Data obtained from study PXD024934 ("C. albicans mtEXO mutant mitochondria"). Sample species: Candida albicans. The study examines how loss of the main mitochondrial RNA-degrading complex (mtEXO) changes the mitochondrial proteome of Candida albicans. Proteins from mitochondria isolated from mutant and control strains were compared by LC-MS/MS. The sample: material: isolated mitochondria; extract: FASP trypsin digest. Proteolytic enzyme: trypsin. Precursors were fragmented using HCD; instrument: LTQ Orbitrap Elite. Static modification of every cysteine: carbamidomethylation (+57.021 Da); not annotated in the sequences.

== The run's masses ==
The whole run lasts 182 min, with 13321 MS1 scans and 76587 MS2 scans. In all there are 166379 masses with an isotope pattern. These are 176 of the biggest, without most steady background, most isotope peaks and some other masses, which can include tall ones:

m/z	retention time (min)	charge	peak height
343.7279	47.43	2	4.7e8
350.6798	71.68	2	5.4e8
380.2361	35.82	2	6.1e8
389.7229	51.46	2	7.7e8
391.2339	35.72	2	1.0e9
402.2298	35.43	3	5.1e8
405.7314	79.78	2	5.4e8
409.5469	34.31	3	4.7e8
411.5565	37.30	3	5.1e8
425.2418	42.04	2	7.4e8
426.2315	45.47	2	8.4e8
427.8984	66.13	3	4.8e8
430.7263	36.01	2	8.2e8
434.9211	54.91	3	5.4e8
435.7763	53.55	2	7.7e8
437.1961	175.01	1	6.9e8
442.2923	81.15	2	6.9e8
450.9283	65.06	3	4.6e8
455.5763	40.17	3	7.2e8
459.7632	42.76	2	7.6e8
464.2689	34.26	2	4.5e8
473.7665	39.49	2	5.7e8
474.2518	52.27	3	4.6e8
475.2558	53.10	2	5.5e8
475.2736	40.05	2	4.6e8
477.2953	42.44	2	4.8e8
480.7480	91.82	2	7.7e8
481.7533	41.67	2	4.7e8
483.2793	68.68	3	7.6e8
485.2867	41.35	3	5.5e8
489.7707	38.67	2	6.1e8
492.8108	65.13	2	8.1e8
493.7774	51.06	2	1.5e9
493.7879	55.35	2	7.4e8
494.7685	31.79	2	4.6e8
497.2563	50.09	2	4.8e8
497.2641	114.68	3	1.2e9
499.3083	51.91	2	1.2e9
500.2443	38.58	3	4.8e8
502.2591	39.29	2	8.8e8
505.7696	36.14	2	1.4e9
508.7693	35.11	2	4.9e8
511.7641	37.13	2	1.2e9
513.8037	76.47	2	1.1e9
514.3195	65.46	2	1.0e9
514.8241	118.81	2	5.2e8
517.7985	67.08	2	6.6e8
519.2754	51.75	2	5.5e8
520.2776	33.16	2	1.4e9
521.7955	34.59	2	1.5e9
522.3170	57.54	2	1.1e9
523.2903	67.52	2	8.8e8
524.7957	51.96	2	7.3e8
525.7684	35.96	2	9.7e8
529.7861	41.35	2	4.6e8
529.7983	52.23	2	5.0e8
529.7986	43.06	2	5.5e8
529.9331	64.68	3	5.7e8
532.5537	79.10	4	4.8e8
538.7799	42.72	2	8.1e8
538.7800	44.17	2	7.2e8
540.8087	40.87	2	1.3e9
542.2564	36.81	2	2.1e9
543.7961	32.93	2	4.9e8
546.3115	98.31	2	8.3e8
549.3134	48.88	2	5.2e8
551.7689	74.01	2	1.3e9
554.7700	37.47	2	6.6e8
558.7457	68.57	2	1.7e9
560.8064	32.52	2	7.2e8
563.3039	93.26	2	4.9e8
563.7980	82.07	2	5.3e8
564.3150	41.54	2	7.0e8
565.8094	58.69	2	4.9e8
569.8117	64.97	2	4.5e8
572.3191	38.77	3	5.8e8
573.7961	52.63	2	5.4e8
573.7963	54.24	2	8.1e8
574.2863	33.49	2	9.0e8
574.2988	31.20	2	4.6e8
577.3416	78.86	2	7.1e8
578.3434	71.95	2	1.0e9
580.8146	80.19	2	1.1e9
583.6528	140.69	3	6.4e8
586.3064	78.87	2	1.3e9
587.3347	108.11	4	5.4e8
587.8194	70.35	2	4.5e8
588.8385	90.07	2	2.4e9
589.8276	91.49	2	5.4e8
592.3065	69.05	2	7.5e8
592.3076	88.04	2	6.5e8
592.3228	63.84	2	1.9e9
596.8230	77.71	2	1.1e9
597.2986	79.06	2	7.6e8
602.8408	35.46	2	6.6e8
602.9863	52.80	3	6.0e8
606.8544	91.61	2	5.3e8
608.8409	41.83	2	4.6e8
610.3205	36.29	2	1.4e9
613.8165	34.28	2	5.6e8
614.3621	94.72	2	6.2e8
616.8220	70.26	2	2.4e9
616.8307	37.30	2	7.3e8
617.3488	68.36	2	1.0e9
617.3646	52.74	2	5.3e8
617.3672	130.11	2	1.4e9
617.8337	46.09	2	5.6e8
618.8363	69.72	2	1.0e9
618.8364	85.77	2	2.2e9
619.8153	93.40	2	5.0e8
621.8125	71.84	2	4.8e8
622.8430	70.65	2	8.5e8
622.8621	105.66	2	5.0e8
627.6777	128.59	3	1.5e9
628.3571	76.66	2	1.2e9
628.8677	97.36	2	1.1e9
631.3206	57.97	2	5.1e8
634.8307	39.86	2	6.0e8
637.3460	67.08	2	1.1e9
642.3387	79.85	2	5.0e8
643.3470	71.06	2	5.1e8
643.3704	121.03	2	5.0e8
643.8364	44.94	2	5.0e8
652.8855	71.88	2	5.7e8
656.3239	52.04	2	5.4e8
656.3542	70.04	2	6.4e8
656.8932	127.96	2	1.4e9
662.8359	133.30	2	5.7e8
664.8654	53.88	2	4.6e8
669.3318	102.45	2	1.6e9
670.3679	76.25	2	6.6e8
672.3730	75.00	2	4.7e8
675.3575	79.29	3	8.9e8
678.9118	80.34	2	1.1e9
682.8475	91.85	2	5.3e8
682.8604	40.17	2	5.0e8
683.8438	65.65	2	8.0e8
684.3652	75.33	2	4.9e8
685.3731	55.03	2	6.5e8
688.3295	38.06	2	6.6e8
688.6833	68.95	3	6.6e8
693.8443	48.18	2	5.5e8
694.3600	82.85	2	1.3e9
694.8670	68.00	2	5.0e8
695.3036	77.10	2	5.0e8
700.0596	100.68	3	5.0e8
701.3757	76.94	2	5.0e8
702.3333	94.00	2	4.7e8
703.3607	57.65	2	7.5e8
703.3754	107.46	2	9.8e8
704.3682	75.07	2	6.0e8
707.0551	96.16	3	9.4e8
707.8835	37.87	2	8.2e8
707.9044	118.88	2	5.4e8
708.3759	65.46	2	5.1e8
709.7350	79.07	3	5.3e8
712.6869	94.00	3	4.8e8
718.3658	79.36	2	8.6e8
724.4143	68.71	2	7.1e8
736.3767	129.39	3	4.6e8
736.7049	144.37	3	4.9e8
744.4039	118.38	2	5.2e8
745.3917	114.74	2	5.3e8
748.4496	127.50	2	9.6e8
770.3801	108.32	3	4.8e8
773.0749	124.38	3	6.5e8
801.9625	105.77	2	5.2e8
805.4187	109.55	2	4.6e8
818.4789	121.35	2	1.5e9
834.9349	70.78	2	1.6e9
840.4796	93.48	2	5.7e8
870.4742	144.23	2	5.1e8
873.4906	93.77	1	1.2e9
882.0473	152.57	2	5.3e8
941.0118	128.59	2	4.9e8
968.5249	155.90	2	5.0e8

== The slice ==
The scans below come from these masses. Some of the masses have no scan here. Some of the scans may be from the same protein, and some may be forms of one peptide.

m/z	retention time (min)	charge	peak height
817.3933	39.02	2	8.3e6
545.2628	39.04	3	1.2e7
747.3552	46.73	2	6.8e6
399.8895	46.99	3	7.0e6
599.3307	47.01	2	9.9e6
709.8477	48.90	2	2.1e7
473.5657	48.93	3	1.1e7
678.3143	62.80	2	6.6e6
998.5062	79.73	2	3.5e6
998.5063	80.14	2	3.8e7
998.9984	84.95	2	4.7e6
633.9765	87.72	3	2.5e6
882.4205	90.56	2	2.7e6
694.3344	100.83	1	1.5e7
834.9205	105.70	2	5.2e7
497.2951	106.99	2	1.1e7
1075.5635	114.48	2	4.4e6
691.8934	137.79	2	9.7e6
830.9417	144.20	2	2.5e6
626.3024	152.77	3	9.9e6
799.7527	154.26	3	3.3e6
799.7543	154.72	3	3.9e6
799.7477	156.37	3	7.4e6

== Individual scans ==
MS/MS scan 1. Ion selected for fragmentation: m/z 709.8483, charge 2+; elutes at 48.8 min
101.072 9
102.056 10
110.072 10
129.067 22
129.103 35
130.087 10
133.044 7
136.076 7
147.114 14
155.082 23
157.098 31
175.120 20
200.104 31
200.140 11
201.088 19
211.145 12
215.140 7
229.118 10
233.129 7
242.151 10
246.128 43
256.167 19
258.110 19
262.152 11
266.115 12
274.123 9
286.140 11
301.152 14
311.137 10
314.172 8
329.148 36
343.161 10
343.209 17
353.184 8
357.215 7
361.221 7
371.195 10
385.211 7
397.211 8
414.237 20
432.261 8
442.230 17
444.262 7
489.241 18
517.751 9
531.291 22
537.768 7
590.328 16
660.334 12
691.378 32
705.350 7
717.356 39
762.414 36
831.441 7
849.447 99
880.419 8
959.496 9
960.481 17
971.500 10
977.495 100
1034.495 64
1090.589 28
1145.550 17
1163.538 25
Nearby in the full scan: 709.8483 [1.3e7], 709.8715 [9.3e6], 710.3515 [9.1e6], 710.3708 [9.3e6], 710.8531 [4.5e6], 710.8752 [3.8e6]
Shortlist:
1) VGVEGPYGESTPAR - probable
Source protein: Ferric reductase NAD binding domain family protein (FOB64_004112, A0A8H6BWJ1)
Ions assigned: 102.056: imm E | 129.103: a2 | 136.076: imm Y | 157.098: b2 | 175.120: y1 | 256.167: b3 | 286.140: int. GVE | 343.161: int. GVEG | 343.209: y3 | 357.215: a4 | 385.211: b4 | 414.237: a5 | 442.230: b5 | 444.262: y4 | 489.241: y9++ | 517.751: y10++ | 531.291: y5 | 660.334: y6 | 717.356: y7 | 880.419: y8 | 1034.495: y10 | 1163.538: y11
Likely co-fragmented peptide: AGAELQSATSAAVSR (2+, m/z 709.87): 129.067: b2 | 200.104: b3 | 262.152: y2 | 329.148: b4 | 361.221: y3 | 432.261: y4 | 590.328: y6 | 691.378: y7 | 762.414: y8 | 849.447: y9 | 1090.589: y11

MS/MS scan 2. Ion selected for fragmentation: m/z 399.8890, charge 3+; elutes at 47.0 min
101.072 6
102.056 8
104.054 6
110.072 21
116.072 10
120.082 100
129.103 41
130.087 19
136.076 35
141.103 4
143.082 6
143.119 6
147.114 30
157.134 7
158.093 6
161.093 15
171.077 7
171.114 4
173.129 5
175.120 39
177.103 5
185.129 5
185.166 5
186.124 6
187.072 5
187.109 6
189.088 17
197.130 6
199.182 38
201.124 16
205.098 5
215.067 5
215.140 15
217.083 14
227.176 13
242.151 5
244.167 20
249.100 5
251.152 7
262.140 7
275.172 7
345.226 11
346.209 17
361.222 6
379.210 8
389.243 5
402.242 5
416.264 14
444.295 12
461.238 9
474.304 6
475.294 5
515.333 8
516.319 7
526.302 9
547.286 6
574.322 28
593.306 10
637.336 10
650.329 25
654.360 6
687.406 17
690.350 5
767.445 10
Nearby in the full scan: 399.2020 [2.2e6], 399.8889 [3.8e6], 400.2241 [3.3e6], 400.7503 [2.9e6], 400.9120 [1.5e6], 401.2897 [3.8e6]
Shortlist:
1) TSEIIQHLEK - secure
Source protein: glycerol kinase (GUT1, Q59KQ1)
Ions assigned: 101.072: imm Q | 102.056: imm E | 110.072: imm H | 129.103: y1-H2O | 130.087: y1-NH3 | 147.114: y1 | 161.093: a2 | 171.077: b2-H2O | 189.088: b2 | 389.243: y3 | 526.302: y4 | 637.336: y5-NH3 | 654.360: y5 | 767.445: y6
Likely co-fragmented peptide: ILLDAGAK (2+, m/z 400.75): 227.176: b2 | 275.172: y3 | 346.209: y4 | 461.238: y5 | 574.322: y6 | 687.406: y7

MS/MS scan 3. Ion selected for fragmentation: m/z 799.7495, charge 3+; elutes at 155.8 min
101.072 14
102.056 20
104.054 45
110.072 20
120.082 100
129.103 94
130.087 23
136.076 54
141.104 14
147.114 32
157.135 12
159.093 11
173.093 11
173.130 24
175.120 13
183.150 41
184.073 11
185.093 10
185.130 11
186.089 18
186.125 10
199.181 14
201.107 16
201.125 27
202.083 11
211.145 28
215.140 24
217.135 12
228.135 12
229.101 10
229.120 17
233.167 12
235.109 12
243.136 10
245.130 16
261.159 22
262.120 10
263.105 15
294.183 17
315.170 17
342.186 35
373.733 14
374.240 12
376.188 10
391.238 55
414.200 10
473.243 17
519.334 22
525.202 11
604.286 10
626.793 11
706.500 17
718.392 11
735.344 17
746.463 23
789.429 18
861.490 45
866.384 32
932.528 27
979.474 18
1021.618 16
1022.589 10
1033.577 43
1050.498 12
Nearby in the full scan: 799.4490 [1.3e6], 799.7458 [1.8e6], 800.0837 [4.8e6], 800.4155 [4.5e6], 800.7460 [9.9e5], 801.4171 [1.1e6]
Shortlist:
1) MPIFDFDLANSLTAN(deam)GGIKPFK - secure
Source protein: Small ribosomal subunit protein mS29 (CAALFM_C602370CA, A0A1D8PPW1)
Ions assigned: 104.054: imm M | 120.082: imm F | 129.103: y1-H2O | 130.087: y1-NH3 | 147.114: y1 | 157.135: int. LA-CO | 173.093: int. TA | 173.130: int. SL-CO | 183.150: int. PI-CO | 184.073: int. NS-H2O | 185.130: int. LA | 186.089: int. AN | 201.107: a2 | 201.125: int. SL | 202.083: int. NS | 211.145: int. PI | 215.140: int. LT | 217.135: int. PF-CO | 228.135: int. GGI | 229.101: b2 | 229.120: int. DL | 235.109: int. FD-CO | 245.130: int. PF | 263.105: int. FD | 294.183: y2 | 315.170: int. NSL | 342.186: b3 | 373.733: y7++ | 376.188: int. IFD | 391.238: y3 | 414.200: int. DLAN | 473.243: int. PIFD | 519.334: y4 | 525.202: int. FDFD | 604.286: b5 | 735.344: int. PIFDFD | 746.463: y7 | 861.490: y8 | 866.384: b7 | 932.528: y9 | 979.474: b8 | 1033.577: y10 | 1050.498: b9

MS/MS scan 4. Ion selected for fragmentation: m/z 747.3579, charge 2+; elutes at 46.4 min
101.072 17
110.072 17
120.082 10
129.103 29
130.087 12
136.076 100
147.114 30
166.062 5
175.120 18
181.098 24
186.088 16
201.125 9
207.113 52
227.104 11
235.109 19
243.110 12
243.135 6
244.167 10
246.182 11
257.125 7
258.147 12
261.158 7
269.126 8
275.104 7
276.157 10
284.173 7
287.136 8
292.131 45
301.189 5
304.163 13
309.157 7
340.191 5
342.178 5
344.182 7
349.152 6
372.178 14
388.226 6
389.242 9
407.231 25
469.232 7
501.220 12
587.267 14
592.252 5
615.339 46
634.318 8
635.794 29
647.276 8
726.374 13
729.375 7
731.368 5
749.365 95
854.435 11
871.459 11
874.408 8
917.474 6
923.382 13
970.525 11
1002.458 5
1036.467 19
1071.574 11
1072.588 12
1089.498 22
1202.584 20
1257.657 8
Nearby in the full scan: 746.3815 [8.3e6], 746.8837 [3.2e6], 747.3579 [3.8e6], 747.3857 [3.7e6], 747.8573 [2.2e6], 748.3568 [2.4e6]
Shortlist:
1) YQISQNINNDER - secure
Source protein: Ferric reductase NAD binding domain family protein (FOB64_004112, A0A8H6BWJ1)
Ions assigned: 101.072: imm Q | 136.076: imm Y | 175.120: y1 | 275.104: b2-NH3 | 287.136: y2-NH3 | 292.131: b2 | 304.163: y2 | 342.178: int. NIN | 647.276: y5 | 874.408: y7 | 1002.458: y8 | 1089.498: y9 | 1202.584: y10
Likely co-fragmented peptide: AYGQTVQQPEIEK (2+, m/z 745.88): 147.114: y1 | 235.109: b2 | 276.157: y2 | 389.242: y3 | 615.339: y5 | 871.459: y7 | 970.525: y8 | 1071.574: y9

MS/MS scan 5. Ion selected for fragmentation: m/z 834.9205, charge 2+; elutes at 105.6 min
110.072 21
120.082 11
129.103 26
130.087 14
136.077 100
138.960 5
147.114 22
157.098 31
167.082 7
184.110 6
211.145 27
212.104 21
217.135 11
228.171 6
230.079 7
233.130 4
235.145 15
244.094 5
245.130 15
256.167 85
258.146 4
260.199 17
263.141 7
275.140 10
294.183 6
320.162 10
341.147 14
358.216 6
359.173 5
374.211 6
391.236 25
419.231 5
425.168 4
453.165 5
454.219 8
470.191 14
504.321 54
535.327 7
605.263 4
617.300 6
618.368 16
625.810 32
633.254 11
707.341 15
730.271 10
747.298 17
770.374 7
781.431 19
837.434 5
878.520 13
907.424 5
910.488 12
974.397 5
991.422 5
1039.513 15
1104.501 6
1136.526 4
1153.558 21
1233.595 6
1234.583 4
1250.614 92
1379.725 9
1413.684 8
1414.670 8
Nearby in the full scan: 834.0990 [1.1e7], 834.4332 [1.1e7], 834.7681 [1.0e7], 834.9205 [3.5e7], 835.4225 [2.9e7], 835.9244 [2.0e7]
Shortlist:
1) VGVYPNEEYNPFLK - secure
Source protein: Small ribosomal subunit protein mS29 (CAALFM_C602370CA, A0A1D8PPW1)
Ions assigned: 120.082: imm F | 129.103: a2 | 130.087: y1-NH3 | 136.077: imm Y | 147.114: y1 | 157.098: b2 | 184.110: int. PN-CO | 212.104: int. PN | 217.135: int. PF-CO | 228.171: a3 | 235.145: int. VY-CO | 244.094: int. NE | 245.130: int. PF | 256.167: b3 | 260.199: y2 | 263.141: int. VY | 320.162: int. GVY | 341.147: int. PNE | 358.216: int. PFL | 359.173: int. NPF | 391.236: a4 | 419.231: b4 | 470.191: int. PNEE | 504.321: y4 | 617.300: y10-NH3++ | 618.368: y5 | 625.810: y10++ | 633.254: int. PNEEY | 707.341: y11++ | 747.298: int. PNEEYN | 781.431: y6 | 1039.513: y8 | 1136.526: y9-NH3 | 1153.558: y9 | 1233.595: y10-NH3 | 1250.614: y10 | 1413.684: y11

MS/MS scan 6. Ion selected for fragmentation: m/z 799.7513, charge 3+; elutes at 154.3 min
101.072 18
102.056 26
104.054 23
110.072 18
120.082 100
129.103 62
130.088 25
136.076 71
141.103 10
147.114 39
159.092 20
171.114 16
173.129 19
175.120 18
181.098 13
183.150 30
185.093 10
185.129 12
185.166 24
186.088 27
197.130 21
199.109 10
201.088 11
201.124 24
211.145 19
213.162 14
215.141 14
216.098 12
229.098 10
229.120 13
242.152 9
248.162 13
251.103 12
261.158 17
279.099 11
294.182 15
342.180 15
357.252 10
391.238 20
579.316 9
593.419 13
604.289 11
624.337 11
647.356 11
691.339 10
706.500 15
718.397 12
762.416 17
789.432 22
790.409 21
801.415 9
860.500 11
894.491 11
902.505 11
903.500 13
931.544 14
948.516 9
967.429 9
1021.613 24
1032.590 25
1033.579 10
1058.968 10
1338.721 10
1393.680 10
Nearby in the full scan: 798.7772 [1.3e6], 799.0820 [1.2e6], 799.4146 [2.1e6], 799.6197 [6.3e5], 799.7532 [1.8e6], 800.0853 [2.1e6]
Shortlist:
1) MPIFDFDLANSLTANGGIKPFK as its M+1 isotope - favoured
2) MPIFDFDLAN(deam)SLTANGGIKPFK - outside chance
Source protein: Small ribosomal subunit protein mS29 (CAALFM_C602370CA, A0A1D8PPW1)
Ions assigned, assuming the first: 104.054: imm M | 120.082: imm F | 129.103: y1-H2O | 130.088: y1-NH3 | 147.114: y1 | 229.098: b2 | 294.182: y2 | 342.180: b3 | 391.238: y3 | 604.289: b5 | 860.500: y8 | 931.544: y9 | 1032.590: y10

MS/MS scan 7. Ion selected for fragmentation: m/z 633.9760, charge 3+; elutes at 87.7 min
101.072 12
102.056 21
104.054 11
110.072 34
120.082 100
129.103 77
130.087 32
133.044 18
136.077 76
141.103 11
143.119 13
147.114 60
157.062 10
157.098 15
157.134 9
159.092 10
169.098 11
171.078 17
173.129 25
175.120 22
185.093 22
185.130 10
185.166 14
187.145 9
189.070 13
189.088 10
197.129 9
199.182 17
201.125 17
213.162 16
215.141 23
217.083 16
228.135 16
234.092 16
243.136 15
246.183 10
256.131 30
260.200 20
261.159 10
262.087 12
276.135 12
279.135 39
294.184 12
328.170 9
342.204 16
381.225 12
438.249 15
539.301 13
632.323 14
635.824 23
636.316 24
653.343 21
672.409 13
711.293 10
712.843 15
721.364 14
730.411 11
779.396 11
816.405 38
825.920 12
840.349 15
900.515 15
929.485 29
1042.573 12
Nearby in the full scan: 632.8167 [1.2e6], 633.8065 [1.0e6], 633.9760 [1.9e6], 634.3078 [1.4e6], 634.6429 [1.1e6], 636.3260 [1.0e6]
Shortlist:
1) CTYGTGAFLLYNTGPHK - secure
Source protein: glycerol kinase (GUT1, Q59KQ1)
Ions assigned: 110.072: imm H | 120.082: imm F | 129.103: y1-H2O | 130.087: y1-NH3 | 133.044: a1 | 136.077: imm Y | 147.114: y1 | 234.092: a2 | 256.131: int. TGP | 261.159: int. FL | 262.087: b2 | 276.135: int. GAF | 381.225: y3 | 438.249: y4 | 539.301: y5 | 636.316: y6-NH3 | 653.343: y6 | 816.405: y7 | 929.485: y8 | 1042.573: y9

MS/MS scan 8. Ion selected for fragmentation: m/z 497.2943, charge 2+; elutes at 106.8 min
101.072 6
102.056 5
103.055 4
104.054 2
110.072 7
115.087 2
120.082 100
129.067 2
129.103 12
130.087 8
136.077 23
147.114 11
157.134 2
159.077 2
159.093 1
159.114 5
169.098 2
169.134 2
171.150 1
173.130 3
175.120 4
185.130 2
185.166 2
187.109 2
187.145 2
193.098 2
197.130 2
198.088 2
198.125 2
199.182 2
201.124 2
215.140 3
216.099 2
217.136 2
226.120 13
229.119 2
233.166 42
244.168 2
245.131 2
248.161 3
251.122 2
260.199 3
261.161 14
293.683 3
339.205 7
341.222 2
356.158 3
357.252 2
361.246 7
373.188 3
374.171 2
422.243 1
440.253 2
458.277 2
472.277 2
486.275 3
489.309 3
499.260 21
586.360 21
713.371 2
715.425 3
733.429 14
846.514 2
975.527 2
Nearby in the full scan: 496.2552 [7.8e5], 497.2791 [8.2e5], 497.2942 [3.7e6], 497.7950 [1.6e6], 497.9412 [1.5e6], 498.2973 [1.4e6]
Shortlist:
1) FLFPQLTK - secure
Source protein: Ferric reductase NAD binding domain family protein (FOB64_004112, A0A8H6BWJ1)
Ions assigned: 101.072: imm Q | 120.082: imm F | 129.103: y1-H2O | 130.087: y1-NH3 | 147.114: y1 | 187.145: int. LT-CO | 197.130: int. LT-H2O | 198.125: int. PQ-CO | 215.140: int. LT | 217.136: int. FP-CO | 226.120: int. PQ | 233.166: a2 | 245.131: int. FP | 248.161: y2 | 261.161: b2 | 293.683: y5++ | 339.205: int. PQL | 361.246: y3 | 373.188: int. FPQ | 440.253: int. PQLT | 472.277: y4-NH3 | 486.275: int. LFPQ | 489.309: y4 | 586.360: y5 | 715.425: y6-H2O | 733.429: y6 | 846.514: y7

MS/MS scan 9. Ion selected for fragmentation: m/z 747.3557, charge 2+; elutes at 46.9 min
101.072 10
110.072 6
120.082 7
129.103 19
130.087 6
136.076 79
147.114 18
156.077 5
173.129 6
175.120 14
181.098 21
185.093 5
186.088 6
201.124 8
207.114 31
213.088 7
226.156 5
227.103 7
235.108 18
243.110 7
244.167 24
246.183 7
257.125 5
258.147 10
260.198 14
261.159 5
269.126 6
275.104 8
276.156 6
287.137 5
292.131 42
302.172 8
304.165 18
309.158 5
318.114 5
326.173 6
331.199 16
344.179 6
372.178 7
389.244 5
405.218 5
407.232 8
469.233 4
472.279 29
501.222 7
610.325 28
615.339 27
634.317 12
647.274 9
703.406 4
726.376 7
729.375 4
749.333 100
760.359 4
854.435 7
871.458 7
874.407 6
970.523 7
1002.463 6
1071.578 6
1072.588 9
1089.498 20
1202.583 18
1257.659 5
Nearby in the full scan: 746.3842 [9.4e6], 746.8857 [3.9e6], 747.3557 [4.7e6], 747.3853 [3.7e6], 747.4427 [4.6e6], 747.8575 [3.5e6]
Same precursor as scan 4. Shared peaks include that scan's b2, y1, y2, y5, y7, y8, y9 and y10.
Shortlist:
1) YQISQNINNDER - secure
Source protein: Ferric reductase NAD binding domain family protein (FOB64_004112, A0A8H6BWJ1)
Ions assigned: 101.072: imm Q | 136.076: imm Y | 175.120: y1 | 275.104: b2-NH3 | 287.137: y2-NH3 | 292.131: b2 | 304.165: y2 | 405.218: b3 | 647.274: y5 | 760.359: y6 | 874.407: y7 | 1002.463: y8 | 1089.498: y9 | 1202.583: y10
Likely co-fragmented peptide: AYGQTVQQPEIEK (2+, m/z 745.88): 147.114: y1 | 235.108: b2 | 276.156: y2 | 389.244: y3 | 615.339: y5 | 871.458: y7 | 970.523: y8 | 1071.578: y9

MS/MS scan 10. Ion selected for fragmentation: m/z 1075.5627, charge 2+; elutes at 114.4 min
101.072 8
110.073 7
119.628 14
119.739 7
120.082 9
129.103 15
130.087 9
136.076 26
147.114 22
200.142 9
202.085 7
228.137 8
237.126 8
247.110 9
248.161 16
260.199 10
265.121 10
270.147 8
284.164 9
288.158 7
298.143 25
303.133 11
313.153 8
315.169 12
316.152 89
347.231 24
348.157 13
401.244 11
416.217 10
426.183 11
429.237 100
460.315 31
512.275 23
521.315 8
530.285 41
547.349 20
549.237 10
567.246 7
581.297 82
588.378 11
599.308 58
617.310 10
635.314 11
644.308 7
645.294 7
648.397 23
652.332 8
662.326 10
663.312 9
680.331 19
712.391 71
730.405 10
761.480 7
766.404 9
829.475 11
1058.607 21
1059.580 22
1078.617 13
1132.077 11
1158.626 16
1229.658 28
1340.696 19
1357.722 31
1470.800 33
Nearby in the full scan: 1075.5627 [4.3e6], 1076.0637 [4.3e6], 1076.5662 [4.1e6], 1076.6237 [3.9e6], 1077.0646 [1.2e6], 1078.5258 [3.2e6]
Shortlist:
1) YTTSNIIQANDNNLQSLIK - secure
Source protein: Thioredoxin domain-containing protein (CAALFM_C301140WA, A0A1D8PJ36)
Ions assigned: 101.072: imm Q | 129.103: y1-H2O | 130.087: y1-NH3 | 136.076: imm Y | 147.114: y1 | 237.126: a2 | 247.110: b2-H2O | 260.199: y2 | 265.121: b2 | 303.133: int. TSN | 315.169: int. SNI | 348.157: b3-H2O | 416.217: int. TSNI | 460.315: y4 | 549.237: b5-H2O | 567.246: b5 | 588.378: y5 | 652.332: a6 | 662.326: b6-H2O | 663.312: b6-NH3 | 680.331: b6 | 1158.626: y10 | 1229.658: y11 | 1340.696: y12-NH3 | 1357.722: y12 | 1470.800: y13

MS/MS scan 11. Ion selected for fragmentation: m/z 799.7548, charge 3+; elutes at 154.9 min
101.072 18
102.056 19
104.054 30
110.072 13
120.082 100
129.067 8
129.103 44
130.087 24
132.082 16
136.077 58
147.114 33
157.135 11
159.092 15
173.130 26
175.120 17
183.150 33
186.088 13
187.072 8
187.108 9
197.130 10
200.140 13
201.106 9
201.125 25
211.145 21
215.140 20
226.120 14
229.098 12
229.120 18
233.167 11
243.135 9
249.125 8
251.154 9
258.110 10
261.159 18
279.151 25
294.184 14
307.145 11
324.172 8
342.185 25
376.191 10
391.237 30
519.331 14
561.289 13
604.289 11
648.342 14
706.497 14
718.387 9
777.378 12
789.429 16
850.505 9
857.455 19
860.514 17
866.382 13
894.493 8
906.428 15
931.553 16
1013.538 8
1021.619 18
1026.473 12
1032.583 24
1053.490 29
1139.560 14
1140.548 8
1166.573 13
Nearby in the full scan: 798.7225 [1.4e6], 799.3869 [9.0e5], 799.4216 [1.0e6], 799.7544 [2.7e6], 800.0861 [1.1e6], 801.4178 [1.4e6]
Shortlist:
1) MPIFDFDLANSLTANGGIKPFK as its M+1 isotope - secure
Source protein: Small ribosomal subunit protein mS29 (CAALFM_C602370CA, A0A1D8PPW1)
Ions assigned: 104.054: imm M | 120.082: imm F | 129.103: y1-H2O | 130.087: y1-NH3 | 147.114: y1 | 201.106: a2 | 229.098: b2 | 294.184: y2 | 324.172: b3-H2O | 342.185: b3 | 376.191: int. IFD | 391.237: y3 | 519.331: y4 | 604.289: b5 | 860.514: y8 | 866.382: b7 | 931.553: y9 | 1032.583: y10

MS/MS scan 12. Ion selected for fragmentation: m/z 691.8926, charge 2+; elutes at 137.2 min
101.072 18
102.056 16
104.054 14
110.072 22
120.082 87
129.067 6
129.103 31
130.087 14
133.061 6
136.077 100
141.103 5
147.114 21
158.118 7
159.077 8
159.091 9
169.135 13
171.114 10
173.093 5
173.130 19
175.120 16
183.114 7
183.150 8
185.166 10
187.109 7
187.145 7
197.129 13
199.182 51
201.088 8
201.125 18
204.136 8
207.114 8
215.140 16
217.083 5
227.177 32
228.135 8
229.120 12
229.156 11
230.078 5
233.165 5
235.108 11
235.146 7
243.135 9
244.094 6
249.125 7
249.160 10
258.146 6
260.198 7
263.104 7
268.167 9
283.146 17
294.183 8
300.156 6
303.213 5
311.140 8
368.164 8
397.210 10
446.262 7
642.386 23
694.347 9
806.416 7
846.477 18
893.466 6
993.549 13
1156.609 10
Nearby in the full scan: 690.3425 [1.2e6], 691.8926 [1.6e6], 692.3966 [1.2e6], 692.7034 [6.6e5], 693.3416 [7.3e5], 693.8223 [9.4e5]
Shortlist:
1) LIYFGFPVAEVK - secure
Source protein: Ferric reductase NAD binding domain family protein (FOB64_004112, A0A8H6BWJ1)
Ions assigned: 102.056: imm E | 120.082: imm F | 129.103: y1-H2O | 130.087: y1-NH3 | 136.077: imm Y | 147.114: y1 | 169.135: int. PV-CO | 171.114: int. VA | 173.093: int. AE-CO | 197.129: int. PV | 199.182: a2 | 201.088: int. AE | 201.125: int. EV-CO | 227.177: b2 | 229.120: int. EV | 229.156: y2-NH3 | 268.167: int. PVA | 283.146: int. YF-CO | 300.156: int. VAE | 311.140: int. YF | 368.164: int. YFG | 397.210: int. PVAE | 446.262: y4 | 642.386: y6 | 846.477: y8 | 993.549: y9 | 1156.609: y10

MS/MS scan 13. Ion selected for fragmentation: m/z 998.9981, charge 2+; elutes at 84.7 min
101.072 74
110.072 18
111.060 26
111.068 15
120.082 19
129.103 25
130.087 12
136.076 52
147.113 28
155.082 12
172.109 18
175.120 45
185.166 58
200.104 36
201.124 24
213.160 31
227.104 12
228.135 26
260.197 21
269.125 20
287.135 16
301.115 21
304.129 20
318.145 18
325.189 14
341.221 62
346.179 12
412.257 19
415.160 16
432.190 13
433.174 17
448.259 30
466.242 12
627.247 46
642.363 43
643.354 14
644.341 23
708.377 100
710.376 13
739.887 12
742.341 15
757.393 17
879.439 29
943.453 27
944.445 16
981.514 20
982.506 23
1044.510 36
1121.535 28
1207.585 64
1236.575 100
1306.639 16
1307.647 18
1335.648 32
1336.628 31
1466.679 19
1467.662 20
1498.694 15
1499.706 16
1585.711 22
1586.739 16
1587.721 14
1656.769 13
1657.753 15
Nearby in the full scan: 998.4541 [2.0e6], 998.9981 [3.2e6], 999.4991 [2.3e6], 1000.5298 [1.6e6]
Shortlist:
1) LVQASYVN(deam)NQGNPYGMIK - probable
Source protein: Small ribosomal subunit protein mS29 (CAALFM_C602370CA, A0A1D8PPW1)
Ions assigned: 101.072: imm Q | 129.103: y1-H2O | 130.087: y1-NH3 | 136.076: imm Y | 147.113: y1 | 185.166: a2 | 213.160: b2 | 260.197: y2 | 269.125: int. GNP | 287.135: int. QAS | 318.145: int. PYG | 341.221: b3 | 412.257: b4 | 415.160: int. N(deam)NQG | 432.190: int. GNPY | 448.259: y4 | 644.341: b6-H2O | 708.377: y6 | 879.439: y8 | 1121.535: y10 | 1236.575: y11 | 1335.648: y12 | 1498.694: y13 | 1499.706: y13 13C | 1585.711: y14 | 1656.769: y15

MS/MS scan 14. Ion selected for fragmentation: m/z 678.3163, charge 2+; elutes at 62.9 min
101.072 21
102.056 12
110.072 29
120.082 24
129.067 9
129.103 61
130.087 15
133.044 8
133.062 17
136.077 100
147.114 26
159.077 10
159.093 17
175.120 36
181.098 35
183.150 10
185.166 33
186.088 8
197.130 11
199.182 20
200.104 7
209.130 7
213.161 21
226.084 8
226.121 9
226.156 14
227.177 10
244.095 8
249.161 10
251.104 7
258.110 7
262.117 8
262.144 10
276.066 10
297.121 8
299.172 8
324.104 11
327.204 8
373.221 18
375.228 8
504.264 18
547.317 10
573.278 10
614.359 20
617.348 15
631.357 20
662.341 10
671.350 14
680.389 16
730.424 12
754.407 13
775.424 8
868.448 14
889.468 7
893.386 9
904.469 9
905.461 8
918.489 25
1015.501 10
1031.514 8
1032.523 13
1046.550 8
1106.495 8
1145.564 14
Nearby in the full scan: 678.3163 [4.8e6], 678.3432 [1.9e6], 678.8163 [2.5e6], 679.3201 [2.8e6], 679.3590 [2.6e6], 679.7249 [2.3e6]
Shortlist:
1) YCQELDTALDK - secure
Source protein: Thioredoxin domain-containing protein (CAALFM_C301140WA, A0A1D8PJ36)
Ions assigned: 101.072: imm Q | 102.056: imm E | 129.103: y1-H2O | 130.087: y1-NH3 | 133.044: imm C(cam) | 136.077: imm Y | 147.114: y1 | 262.144: y2 | 324.104: b2 | 375.228: y3 | 547.317: y5 | 662.341: y6 | 775.424: y7 | 904.469: y8 | 1015.501: y9-NH3 | 1032.523: y9

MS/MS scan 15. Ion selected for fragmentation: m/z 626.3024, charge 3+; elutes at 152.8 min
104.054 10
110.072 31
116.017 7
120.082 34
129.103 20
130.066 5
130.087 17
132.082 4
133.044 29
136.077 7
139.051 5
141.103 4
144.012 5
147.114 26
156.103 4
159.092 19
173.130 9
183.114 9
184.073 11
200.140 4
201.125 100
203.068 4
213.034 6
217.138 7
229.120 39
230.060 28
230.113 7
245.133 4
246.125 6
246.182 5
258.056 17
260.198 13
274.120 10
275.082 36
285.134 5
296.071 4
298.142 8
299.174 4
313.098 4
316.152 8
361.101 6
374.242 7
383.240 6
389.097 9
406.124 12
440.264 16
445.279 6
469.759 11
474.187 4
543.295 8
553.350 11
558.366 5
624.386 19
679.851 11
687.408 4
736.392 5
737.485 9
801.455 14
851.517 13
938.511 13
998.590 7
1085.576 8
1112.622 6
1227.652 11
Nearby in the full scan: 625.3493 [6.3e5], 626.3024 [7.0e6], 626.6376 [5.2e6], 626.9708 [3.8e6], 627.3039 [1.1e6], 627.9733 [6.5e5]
Shortlist:
1) CNMLSWFHNELANLK - secure
Source protein: Ferric reductase NAD binding domain family protein (FOB64_004112, A0A8H6BWJ1)
Ions assigned: 104.054: imm M | 110.072: imm H | 120.082: imm F | 129.103: y1-H2O | 130.087: y1-NH3 | 133.044: a1 | 147.114: y1 | 159.092: imm W | 173.130: int. LS-CO | 183.114: int. LS-H2O | 201.125: int. LS | 217.138: int. ML-CO | 245.133: int. ML | 246.125: int. SW-CO | 258.056: b2-NH3 | 260.198: y2 | 274.120: int. SW | 275.082: b2 | 285.134: int. FH | 299.174: int. LAN | 374.242: y3 | 389.097: b3-NH3 | 406.124: b3 | 445.279: y4 | 469.759: y8++ | 543.295: y9++ | 558.366: y5 | 679.851: y11++ | 687.408: y6 | 736.392: y12++ | 801.455: y7 | 938.511: y8 | 1085.576: y9

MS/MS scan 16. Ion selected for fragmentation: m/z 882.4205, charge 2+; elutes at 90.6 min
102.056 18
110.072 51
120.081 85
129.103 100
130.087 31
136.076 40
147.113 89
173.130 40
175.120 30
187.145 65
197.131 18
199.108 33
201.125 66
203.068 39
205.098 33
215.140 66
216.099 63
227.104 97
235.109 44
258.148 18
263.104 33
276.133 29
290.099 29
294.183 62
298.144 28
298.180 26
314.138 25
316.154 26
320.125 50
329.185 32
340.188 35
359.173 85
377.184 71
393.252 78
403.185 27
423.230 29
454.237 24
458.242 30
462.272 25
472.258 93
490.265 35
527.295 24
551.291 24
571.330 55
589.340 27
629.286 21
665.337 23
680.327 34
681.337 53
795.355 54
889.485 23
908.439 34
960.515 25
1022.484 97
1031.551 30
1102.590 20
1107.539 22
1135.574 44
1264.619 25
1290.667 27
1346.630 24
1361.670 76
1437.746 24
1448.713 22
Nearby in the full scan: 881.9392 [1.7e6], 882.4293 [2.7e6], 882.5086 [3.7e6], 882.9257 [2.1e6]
Shortlist:
1) ISDSPEINIDEQFEK - probable
Source protein: Small ribosomal subunit protein mS29 (CAALFM_C602370CA, A0A1D8PPW1)
Ions assigned: 102.056: imm E | 120.081: imm F | 129.103: y1-H2O | 130.087: y1-NH3 | 147.113: y1 | 173.130: a2 | 201.125: b2 | 258.148: y2-H2O | 290.099: int. SDS | 298.144: b3-H2O | 314.138: int. SPE | 316.154: b3 | 340.188: int. PEI | 403.185: b4 | 423.230: y3 | 551.291: y4 | 629.286: b6 | 680.327: y5 | 681.337: y11++ | 795.355: y6 | 908.439: y7 | 1022.484: y8 | 1135.574: y9 | 1264.619: y10 | 1361.670: y11 | 1448.713: y12

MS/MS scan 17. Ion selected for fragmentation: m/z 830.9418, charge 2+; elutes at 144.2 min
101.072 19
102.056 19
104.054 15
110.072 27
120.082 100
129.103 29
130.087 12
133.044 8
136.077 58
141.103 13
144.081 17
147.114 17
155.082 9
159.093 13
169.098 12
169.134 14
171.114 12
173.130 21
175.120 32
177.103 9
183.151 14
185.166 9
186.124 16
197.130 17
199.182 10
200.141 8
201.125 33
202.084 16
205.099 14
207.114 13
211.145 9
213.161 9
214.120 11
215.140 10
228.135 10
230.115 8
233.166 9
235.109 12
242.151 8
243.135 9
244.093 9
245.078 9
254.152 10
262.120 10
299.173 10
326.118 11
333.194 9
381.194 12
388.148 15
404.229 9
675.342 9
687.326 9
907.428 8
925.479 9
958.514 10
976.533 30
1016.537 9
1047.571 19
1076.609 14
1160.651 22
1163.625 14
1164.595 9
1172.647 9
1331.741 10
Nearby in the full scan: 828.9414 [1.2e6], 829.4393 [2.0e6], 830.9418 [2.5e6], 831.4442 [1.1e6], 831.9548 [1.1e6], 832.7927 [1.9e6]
Shortlist:
1) NSEGIIAPYIEIWR - probable
Source protein: Protein HRI1 (CAALFM_C307120WA, Q5ADQ3)
Ions assigned: 102.056: imm E | 136.077: imm Y | 159.093: imm W | 175.120: y1 | 202.084: b2 | 388.148: b4 | 958.514: y7-H2O | 976.533: y7 | 1047.571: y8 | 1160.651: y9

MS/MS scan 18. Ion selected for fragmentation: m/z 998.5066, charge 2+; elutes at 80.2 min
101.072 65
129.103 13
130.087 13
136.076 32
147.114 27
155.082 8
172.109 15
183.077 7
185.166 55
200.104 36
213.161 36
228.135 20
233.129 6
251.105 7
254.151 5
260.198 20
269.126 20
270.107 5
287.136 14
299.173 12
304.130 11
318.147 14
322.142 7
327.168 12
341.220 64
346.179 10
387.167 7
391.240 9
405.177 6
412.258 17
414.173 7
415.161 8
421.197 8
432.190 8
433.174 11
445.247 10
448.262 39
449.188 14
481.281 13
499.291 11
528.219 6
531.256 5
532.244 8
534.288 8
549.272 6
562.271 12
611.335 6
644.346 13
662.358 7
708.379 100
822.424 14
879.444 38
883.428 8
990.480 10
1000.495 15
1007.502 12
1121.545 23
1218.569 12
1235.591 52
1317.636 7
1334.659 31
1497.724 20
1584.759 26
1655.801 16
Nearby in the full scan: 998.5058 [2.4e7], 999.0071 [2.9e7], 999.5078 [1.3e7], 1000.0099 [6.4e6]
Compared with scan 13, this peptide measures about 0.98 Da lighter. The peaks in common include scan 13's b3, b4, y1, y2, y4, y6, y8 and y10. Moved by the same mass: that scan's y11 to 1235.591, y12 to 1334.659, y13 to 1497.724, y14 to 1584.759, y15 to 1655.801.
Shortlist:
1) LVQASYVNNQGNPYGMIK - secure
Source protein: Small ribosomal subunit protein mS29 (CAALFM_C602370CA, A0A1D8PPW1)
Ions assigned: 101.072: imm Q | 129.103: y1-H2O | 130.087: y1-NH3 | 136.076: imm Y | 147.114: y1 | 172.109: int. QA-CO | 185.166: a2 | 200.104: int. QA | 213.161: b2 | 228.135: int. VQ | 251.105: int. SY | 260.198: y2 | 269.126: int. GNP | 287.136: int. QAS | 299.173: int. VQA | 304.130: int. ASY-H2O | 318.147: int. PYG | 322.142: int. ASY | 341.220: b3 | 391.240: y3 | 412.258: b4 | 414.173: int. NNQG | 432.190: int. GNPY | 448.262: y4 | 449.188: int. PYGM | 481.281: b5-H2O | 499.291: b5 | 562.271: int. PYGMI | 644.346: b6-H2O | 662.358: b6 | 708.379: y6 | 822.424: y7 | 879.444: y8 | 883.428: y16-H2O++ | 990.480: y9-NH3 | 1007.502: y9 | 1121.545: y10 | 1218.569: y11-NH3 | 1235.591: y11 | 1317.636: y12-NH3 | 1334.659: y12 | 1497.724: y13 | 1584.759: y14 | 1655.801: y15

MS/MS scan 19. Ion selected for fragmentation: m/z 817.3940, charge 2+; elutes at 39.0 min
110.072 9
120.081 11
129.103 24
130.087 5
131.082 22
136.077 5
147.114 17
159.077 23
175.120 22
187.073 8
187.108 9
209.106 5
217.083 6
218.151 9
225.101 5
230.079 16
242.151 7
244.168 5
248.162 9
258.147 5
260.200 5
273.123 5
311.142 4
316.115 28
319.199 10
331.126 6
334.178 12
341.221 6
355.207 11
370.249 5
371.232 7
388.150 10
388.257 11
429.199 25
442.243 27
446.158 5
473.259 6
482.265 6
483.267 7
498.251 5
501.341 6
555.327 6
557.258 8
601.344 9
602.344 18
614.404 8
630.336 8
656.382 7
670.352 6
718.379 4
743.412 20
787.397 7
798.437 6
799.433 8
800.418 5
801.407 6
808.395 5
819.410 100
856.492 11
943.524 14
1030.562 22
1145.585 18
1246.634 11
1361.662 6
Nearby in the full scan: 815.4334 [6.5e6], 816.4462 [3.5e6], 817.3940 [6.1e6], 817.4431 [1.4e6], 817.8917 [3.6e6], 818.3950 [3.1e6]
Shortlist:
1) SANDTDSSLSTISHAK - secure
Source protein: Ferric reductase NAD binding domain family protein (FOB64_004112, A0A8H6BWJ1)
Ions assigned: 110.072: imm H | 129.103: y1-H2O | 130.087: y1-NH3 | 131.082: a2 | 147.114: y1 | 159.077: b2 | 218.151: y2 | 273.123: b3 | 331.126: int. NDT | 355.207: y3 | 388.150: b4 | 442.243: y4 | 555.327: y5 | 656.382: y6 | 743.412: y7 | 856.492: y8 | 943.524: y9 | 1030.562: y10 | 1145.585: y11 | 1246.634: y12 | 1361.662: y13

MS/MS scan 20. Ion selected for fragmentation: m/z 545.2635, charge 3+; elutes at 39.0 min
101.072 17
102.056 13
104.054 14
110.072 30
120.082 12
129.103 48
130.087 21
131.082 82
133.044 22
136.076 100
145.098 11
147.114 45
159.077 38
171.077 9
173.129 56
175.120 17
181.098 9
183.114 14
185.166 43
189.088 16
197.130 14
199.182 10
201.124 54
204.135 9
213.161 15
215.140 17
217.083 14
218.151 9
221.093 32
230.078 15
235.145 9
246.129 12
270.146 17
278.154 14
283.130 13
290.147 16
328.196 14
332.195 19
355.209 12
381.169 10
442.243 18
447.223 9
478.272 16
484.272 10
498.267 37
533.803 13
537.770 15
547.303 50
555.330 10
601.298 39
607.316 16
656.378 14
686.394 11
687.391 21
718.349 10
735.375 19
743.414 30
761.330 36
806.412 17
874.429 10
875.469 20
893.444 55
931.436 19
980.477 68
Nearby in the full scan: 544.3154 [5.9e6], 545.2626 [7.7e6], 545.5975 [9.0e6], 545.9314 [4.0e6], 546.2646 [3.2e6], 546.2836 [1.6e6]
Same neutral mass as scan 19, at another charge and at about the same time. Recurring here: that scan's b2, y1, y2, y3, y4, y5, y6 and y7.
Shortlist:
1) SANDTDSSLSTISHAK - secure
Source protein: Ferric reductase NAD binding domain family protein (FOB64_004112, A0A8H6BWJ1)
Ions assigned: 110.072: imm H | 129.103: y1-H2O | 130.087: y1-NH3 | 131.082: a2 | 147.114: y1 | 159.077: b2 | 201.124: y2-NH3 | 218.151: y2 | 355.209: y3 | 442.243: y4 | 555.330: y5 | 656.378: y6 | 743.414: y7

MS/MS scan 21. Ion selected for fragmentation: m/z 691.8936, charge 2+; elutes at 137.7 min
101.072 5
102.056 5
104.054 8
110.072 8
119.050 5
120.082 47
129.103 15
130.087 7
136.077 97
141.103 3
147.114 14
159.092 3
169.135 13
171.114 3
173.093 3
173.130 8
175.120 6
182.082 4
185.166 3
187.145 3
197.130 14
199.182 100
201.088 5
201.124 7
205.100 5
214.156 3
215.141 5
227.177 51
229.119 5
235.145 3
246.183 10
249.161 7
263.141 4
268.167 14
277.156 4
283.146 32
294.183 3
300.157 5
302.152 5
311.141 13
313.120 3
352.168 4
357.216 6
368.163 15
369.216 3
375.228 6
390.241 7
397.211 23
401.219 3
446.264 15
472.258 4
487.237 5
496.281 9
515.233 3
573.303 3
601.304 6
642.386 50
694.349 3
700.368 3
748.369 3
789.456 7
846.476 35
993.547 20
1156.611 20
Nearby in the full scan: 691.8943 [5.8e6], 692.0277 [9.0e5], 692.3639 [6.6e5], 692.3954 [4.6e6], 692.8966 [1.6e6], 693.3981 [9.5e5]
The same precursor as scan 12. Shared peaks include scan 12's b2, y1, y4, y6, y8, y9 and y10.
Shortlist:
1) LIYFGFPVAEVK - secure
Source protein: Ferric reductase NAD binding domain family protein (FOB64_004112, A0A8H6BWJ1)
Ions assigned: 102.056: imm E | 120.082: imm F | 129.103: y1-H2O | 130.087: y1-NH3 | 136.077: imm Y | 147.114: y1 | 169.135: int. PV-CO | 171.114: int. VA | 173.093: int. AE-CO | 197.130: int. PV | 199.182: a2 | 201.088: int. AE | 201.124: int. EV-CO | 205.100: int. FG | 227.177: b2 | 229.119: int. EV | 246.183: y2 | 249.161: int. IY-CO | 268.167: int. PVA | 277.156: int. IY | 283.146: int. YF-CO | 300.157: int. VAE | 302.152: int. GFP | 311.141: int. YF | 352.168: int. FGF | 357.216: y3-H2O | 368.163: int. YFG | 375.228: y3 | 390.241: b3 | 397.211: int. PVAE | 401.219: int. GFPV | 446.264: y4 | 496.281: int. PVAEV | 515.233: int. YFGF | 642.386: y6 | 789.456: y7 | 846.476: y8 | 993.547: y9 | 1156.611: y10

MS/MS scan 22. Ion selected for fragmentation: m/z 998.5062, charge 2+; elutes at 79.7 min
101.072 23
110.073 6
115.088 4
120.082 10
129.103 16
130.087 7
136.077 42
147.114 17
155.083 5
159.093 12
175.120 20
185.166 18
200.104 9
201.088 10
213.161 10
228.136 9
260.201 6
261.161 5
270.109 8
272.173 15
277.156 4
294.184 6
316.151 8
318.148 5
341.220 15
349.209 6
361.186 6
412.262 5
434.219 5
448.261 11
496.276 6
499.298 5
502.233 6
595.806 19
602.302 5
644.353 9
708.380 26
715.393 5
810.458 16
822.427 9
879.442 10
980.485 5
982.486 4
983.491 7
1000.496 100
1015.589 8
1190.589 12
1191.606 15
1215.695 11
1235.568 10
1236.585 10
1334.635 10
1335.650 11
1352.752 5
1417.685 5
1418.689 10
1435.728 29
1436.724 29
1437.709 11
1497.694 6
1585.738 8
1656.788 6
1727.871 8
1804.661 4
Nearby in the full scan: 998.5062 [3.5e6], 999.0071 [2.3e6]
Same precursor as scan 18. Recurring here: that scan's y2, y4, y6, y7, y8, y11, y12 and y13.
Shortlist:
1) LVQASYVNNQGNPYGMIK - secure
Source protein: Small ribosomal subunit protein mS29 (CAALFM_C602370CA, A0A1D8PPW1)
Ions assigned: 101.072: imm Q | 129.103: y1-H2O | 130.087: y1-NH3 | 136.077: imm Y | 147.114: y1 | 185.166: a2 | 213.161: b2 | 260.201: y2 | 318.148: int. PYG | 341.220: b3 | 412.262: b4 | 448.261: y4 | 499.298: b5 | 644.353: b6-H2O | 708.380: y6 | 822.427: y7 | 879.442: y8 | 1235.568: y11 | 1334.635: y12 | 1497.694: y13

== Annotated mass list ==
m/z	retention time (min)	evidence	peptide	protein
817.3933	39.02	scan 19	SANDTDSSLSTISHAK	Ferric reductase NAD binding domain family protein (A0A8H6BWJ1)
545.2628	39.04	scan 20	SANDTDSSLSTISHAK	Ferric reductase NAD binding domain family protein (A0A8H6BWJ1)
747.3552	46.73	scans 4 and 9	YQISQNINNDER	Ferric reductase NAD binding domain family protein (A0A8H6BWJ1)
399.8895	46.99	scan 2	TSEIIQHLEK	GUT1
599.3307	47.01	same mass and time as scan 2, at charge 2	TSEIIQHLEK	GUT1
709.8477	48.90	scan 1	VGVEGPYGESTPAR	Ferric reductase NAD binding domain family protein (A0A8H6BWJ1)
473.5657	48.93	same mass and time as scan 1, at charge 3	VGVEGPYGESTPAR	Ferric reductase NAD binding domain family protein (A0A8H6BWJ1)
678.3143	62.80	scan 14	YCQELDTALDK	Thioredoxin domain-containing protein (A0A1D8PJ36)
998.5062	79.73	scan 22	LVQASYVNNQGNPYGMIK	Small ribosomal subunit protein mS29 (A0A1D8PPW1)
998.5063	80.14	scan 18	LVQASYVNNQGNPYGMIK	Small ribosomal subunit protein mS29 (A0A1D8PPW1)
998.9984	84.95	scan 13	LVQASYVN(deam)NQGNPYGMIK	Small ribosomal subunit protein mS29 (A0A1D8PPW1)
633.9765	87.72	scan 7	CTYGTGAFLLYNTGPHK	GUT1
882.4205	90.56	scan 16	ISDSPEINIDEQFEK	Small ribosomal subunit protein mS29 (A0A1D8PPW1)
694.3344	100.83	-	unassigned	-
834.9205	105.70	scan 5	VGVYPNEEYNPFLK	Small ribosomal subunit protein mS29 (A0A1D8PPW1)
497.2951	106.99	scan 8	FLFPQLTK	Ferric reductase NAD binding domain family protein (A0A8H6BWJ1)
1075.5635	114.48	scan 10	YTTSNIIQANDNNLQSLIK	Thioredoxin domain-containing protein (A0A1D8PJ36)
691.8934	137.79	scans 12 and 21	LIYFGFPVAEVK	Ferric reductase NAD binding domain family protein (A0A8H6BWJ1)
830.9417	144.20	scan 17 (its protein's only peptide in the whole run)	NSEGIIAPYIEIWR	Protein HRI1 (Q5ADQ3) (rests on one peptide)
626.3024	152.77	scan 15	CNMLSWFHNELANLK	Ferric reductase NAD binding domain family protein (A0A8H6BWJ1)
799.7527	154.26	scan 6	MPIFDFDLANSLTANGGIKPFK as its M+1 isotope (uncertain)	Small ribosomal subunit protein mS29 (A0A1D8PPW1)
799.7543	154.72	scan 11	MPIFDFDLANSLTANGGIKPFK as its M+1 isotope	Small ribosomal subunit protein mS29 (A0A1D8PPW1)
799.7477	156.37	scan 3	MPIFDFDLANSLTAN(deam)GGIKPFK	Small ribosomal subunit protein mS29 (A0A1D8PPW1)

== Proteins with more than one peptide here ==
- Scans 1, 4, 8, 9, 12, 15, 19, 20 and 21: 6 peptides of Ferric reductase NAD binding domain family protein (FOB64_004112, A0A8H6BWJ1). These scans cover residues 160-167, 399-410, 498-511, 560-574, 610-625 and 664-675 of its 688 residues.
- Scans 2 and 7: 2 peptides of glycerol kinase (GUT1, Q59KQ1). These scans cover residues 179-188 and 359-375 of its 631 residues.
- Scans 3, 5, 6, 11, 13, 16, 18 and 22: 4 peptides of Small ribosomal subunit protein mS29 (CAALFM_C602370CA, A0A1D8PPW1). These scans cover residues 374-409 and 445-477 of its 483 residues.
- Scans 10 and 14: 2 peptides of Thioredoxin domain-containing protein (CAALFM_C301140WA, A0A1D8PJ36). These scans cover residues 22-40 and 207-217 of its 238 residues.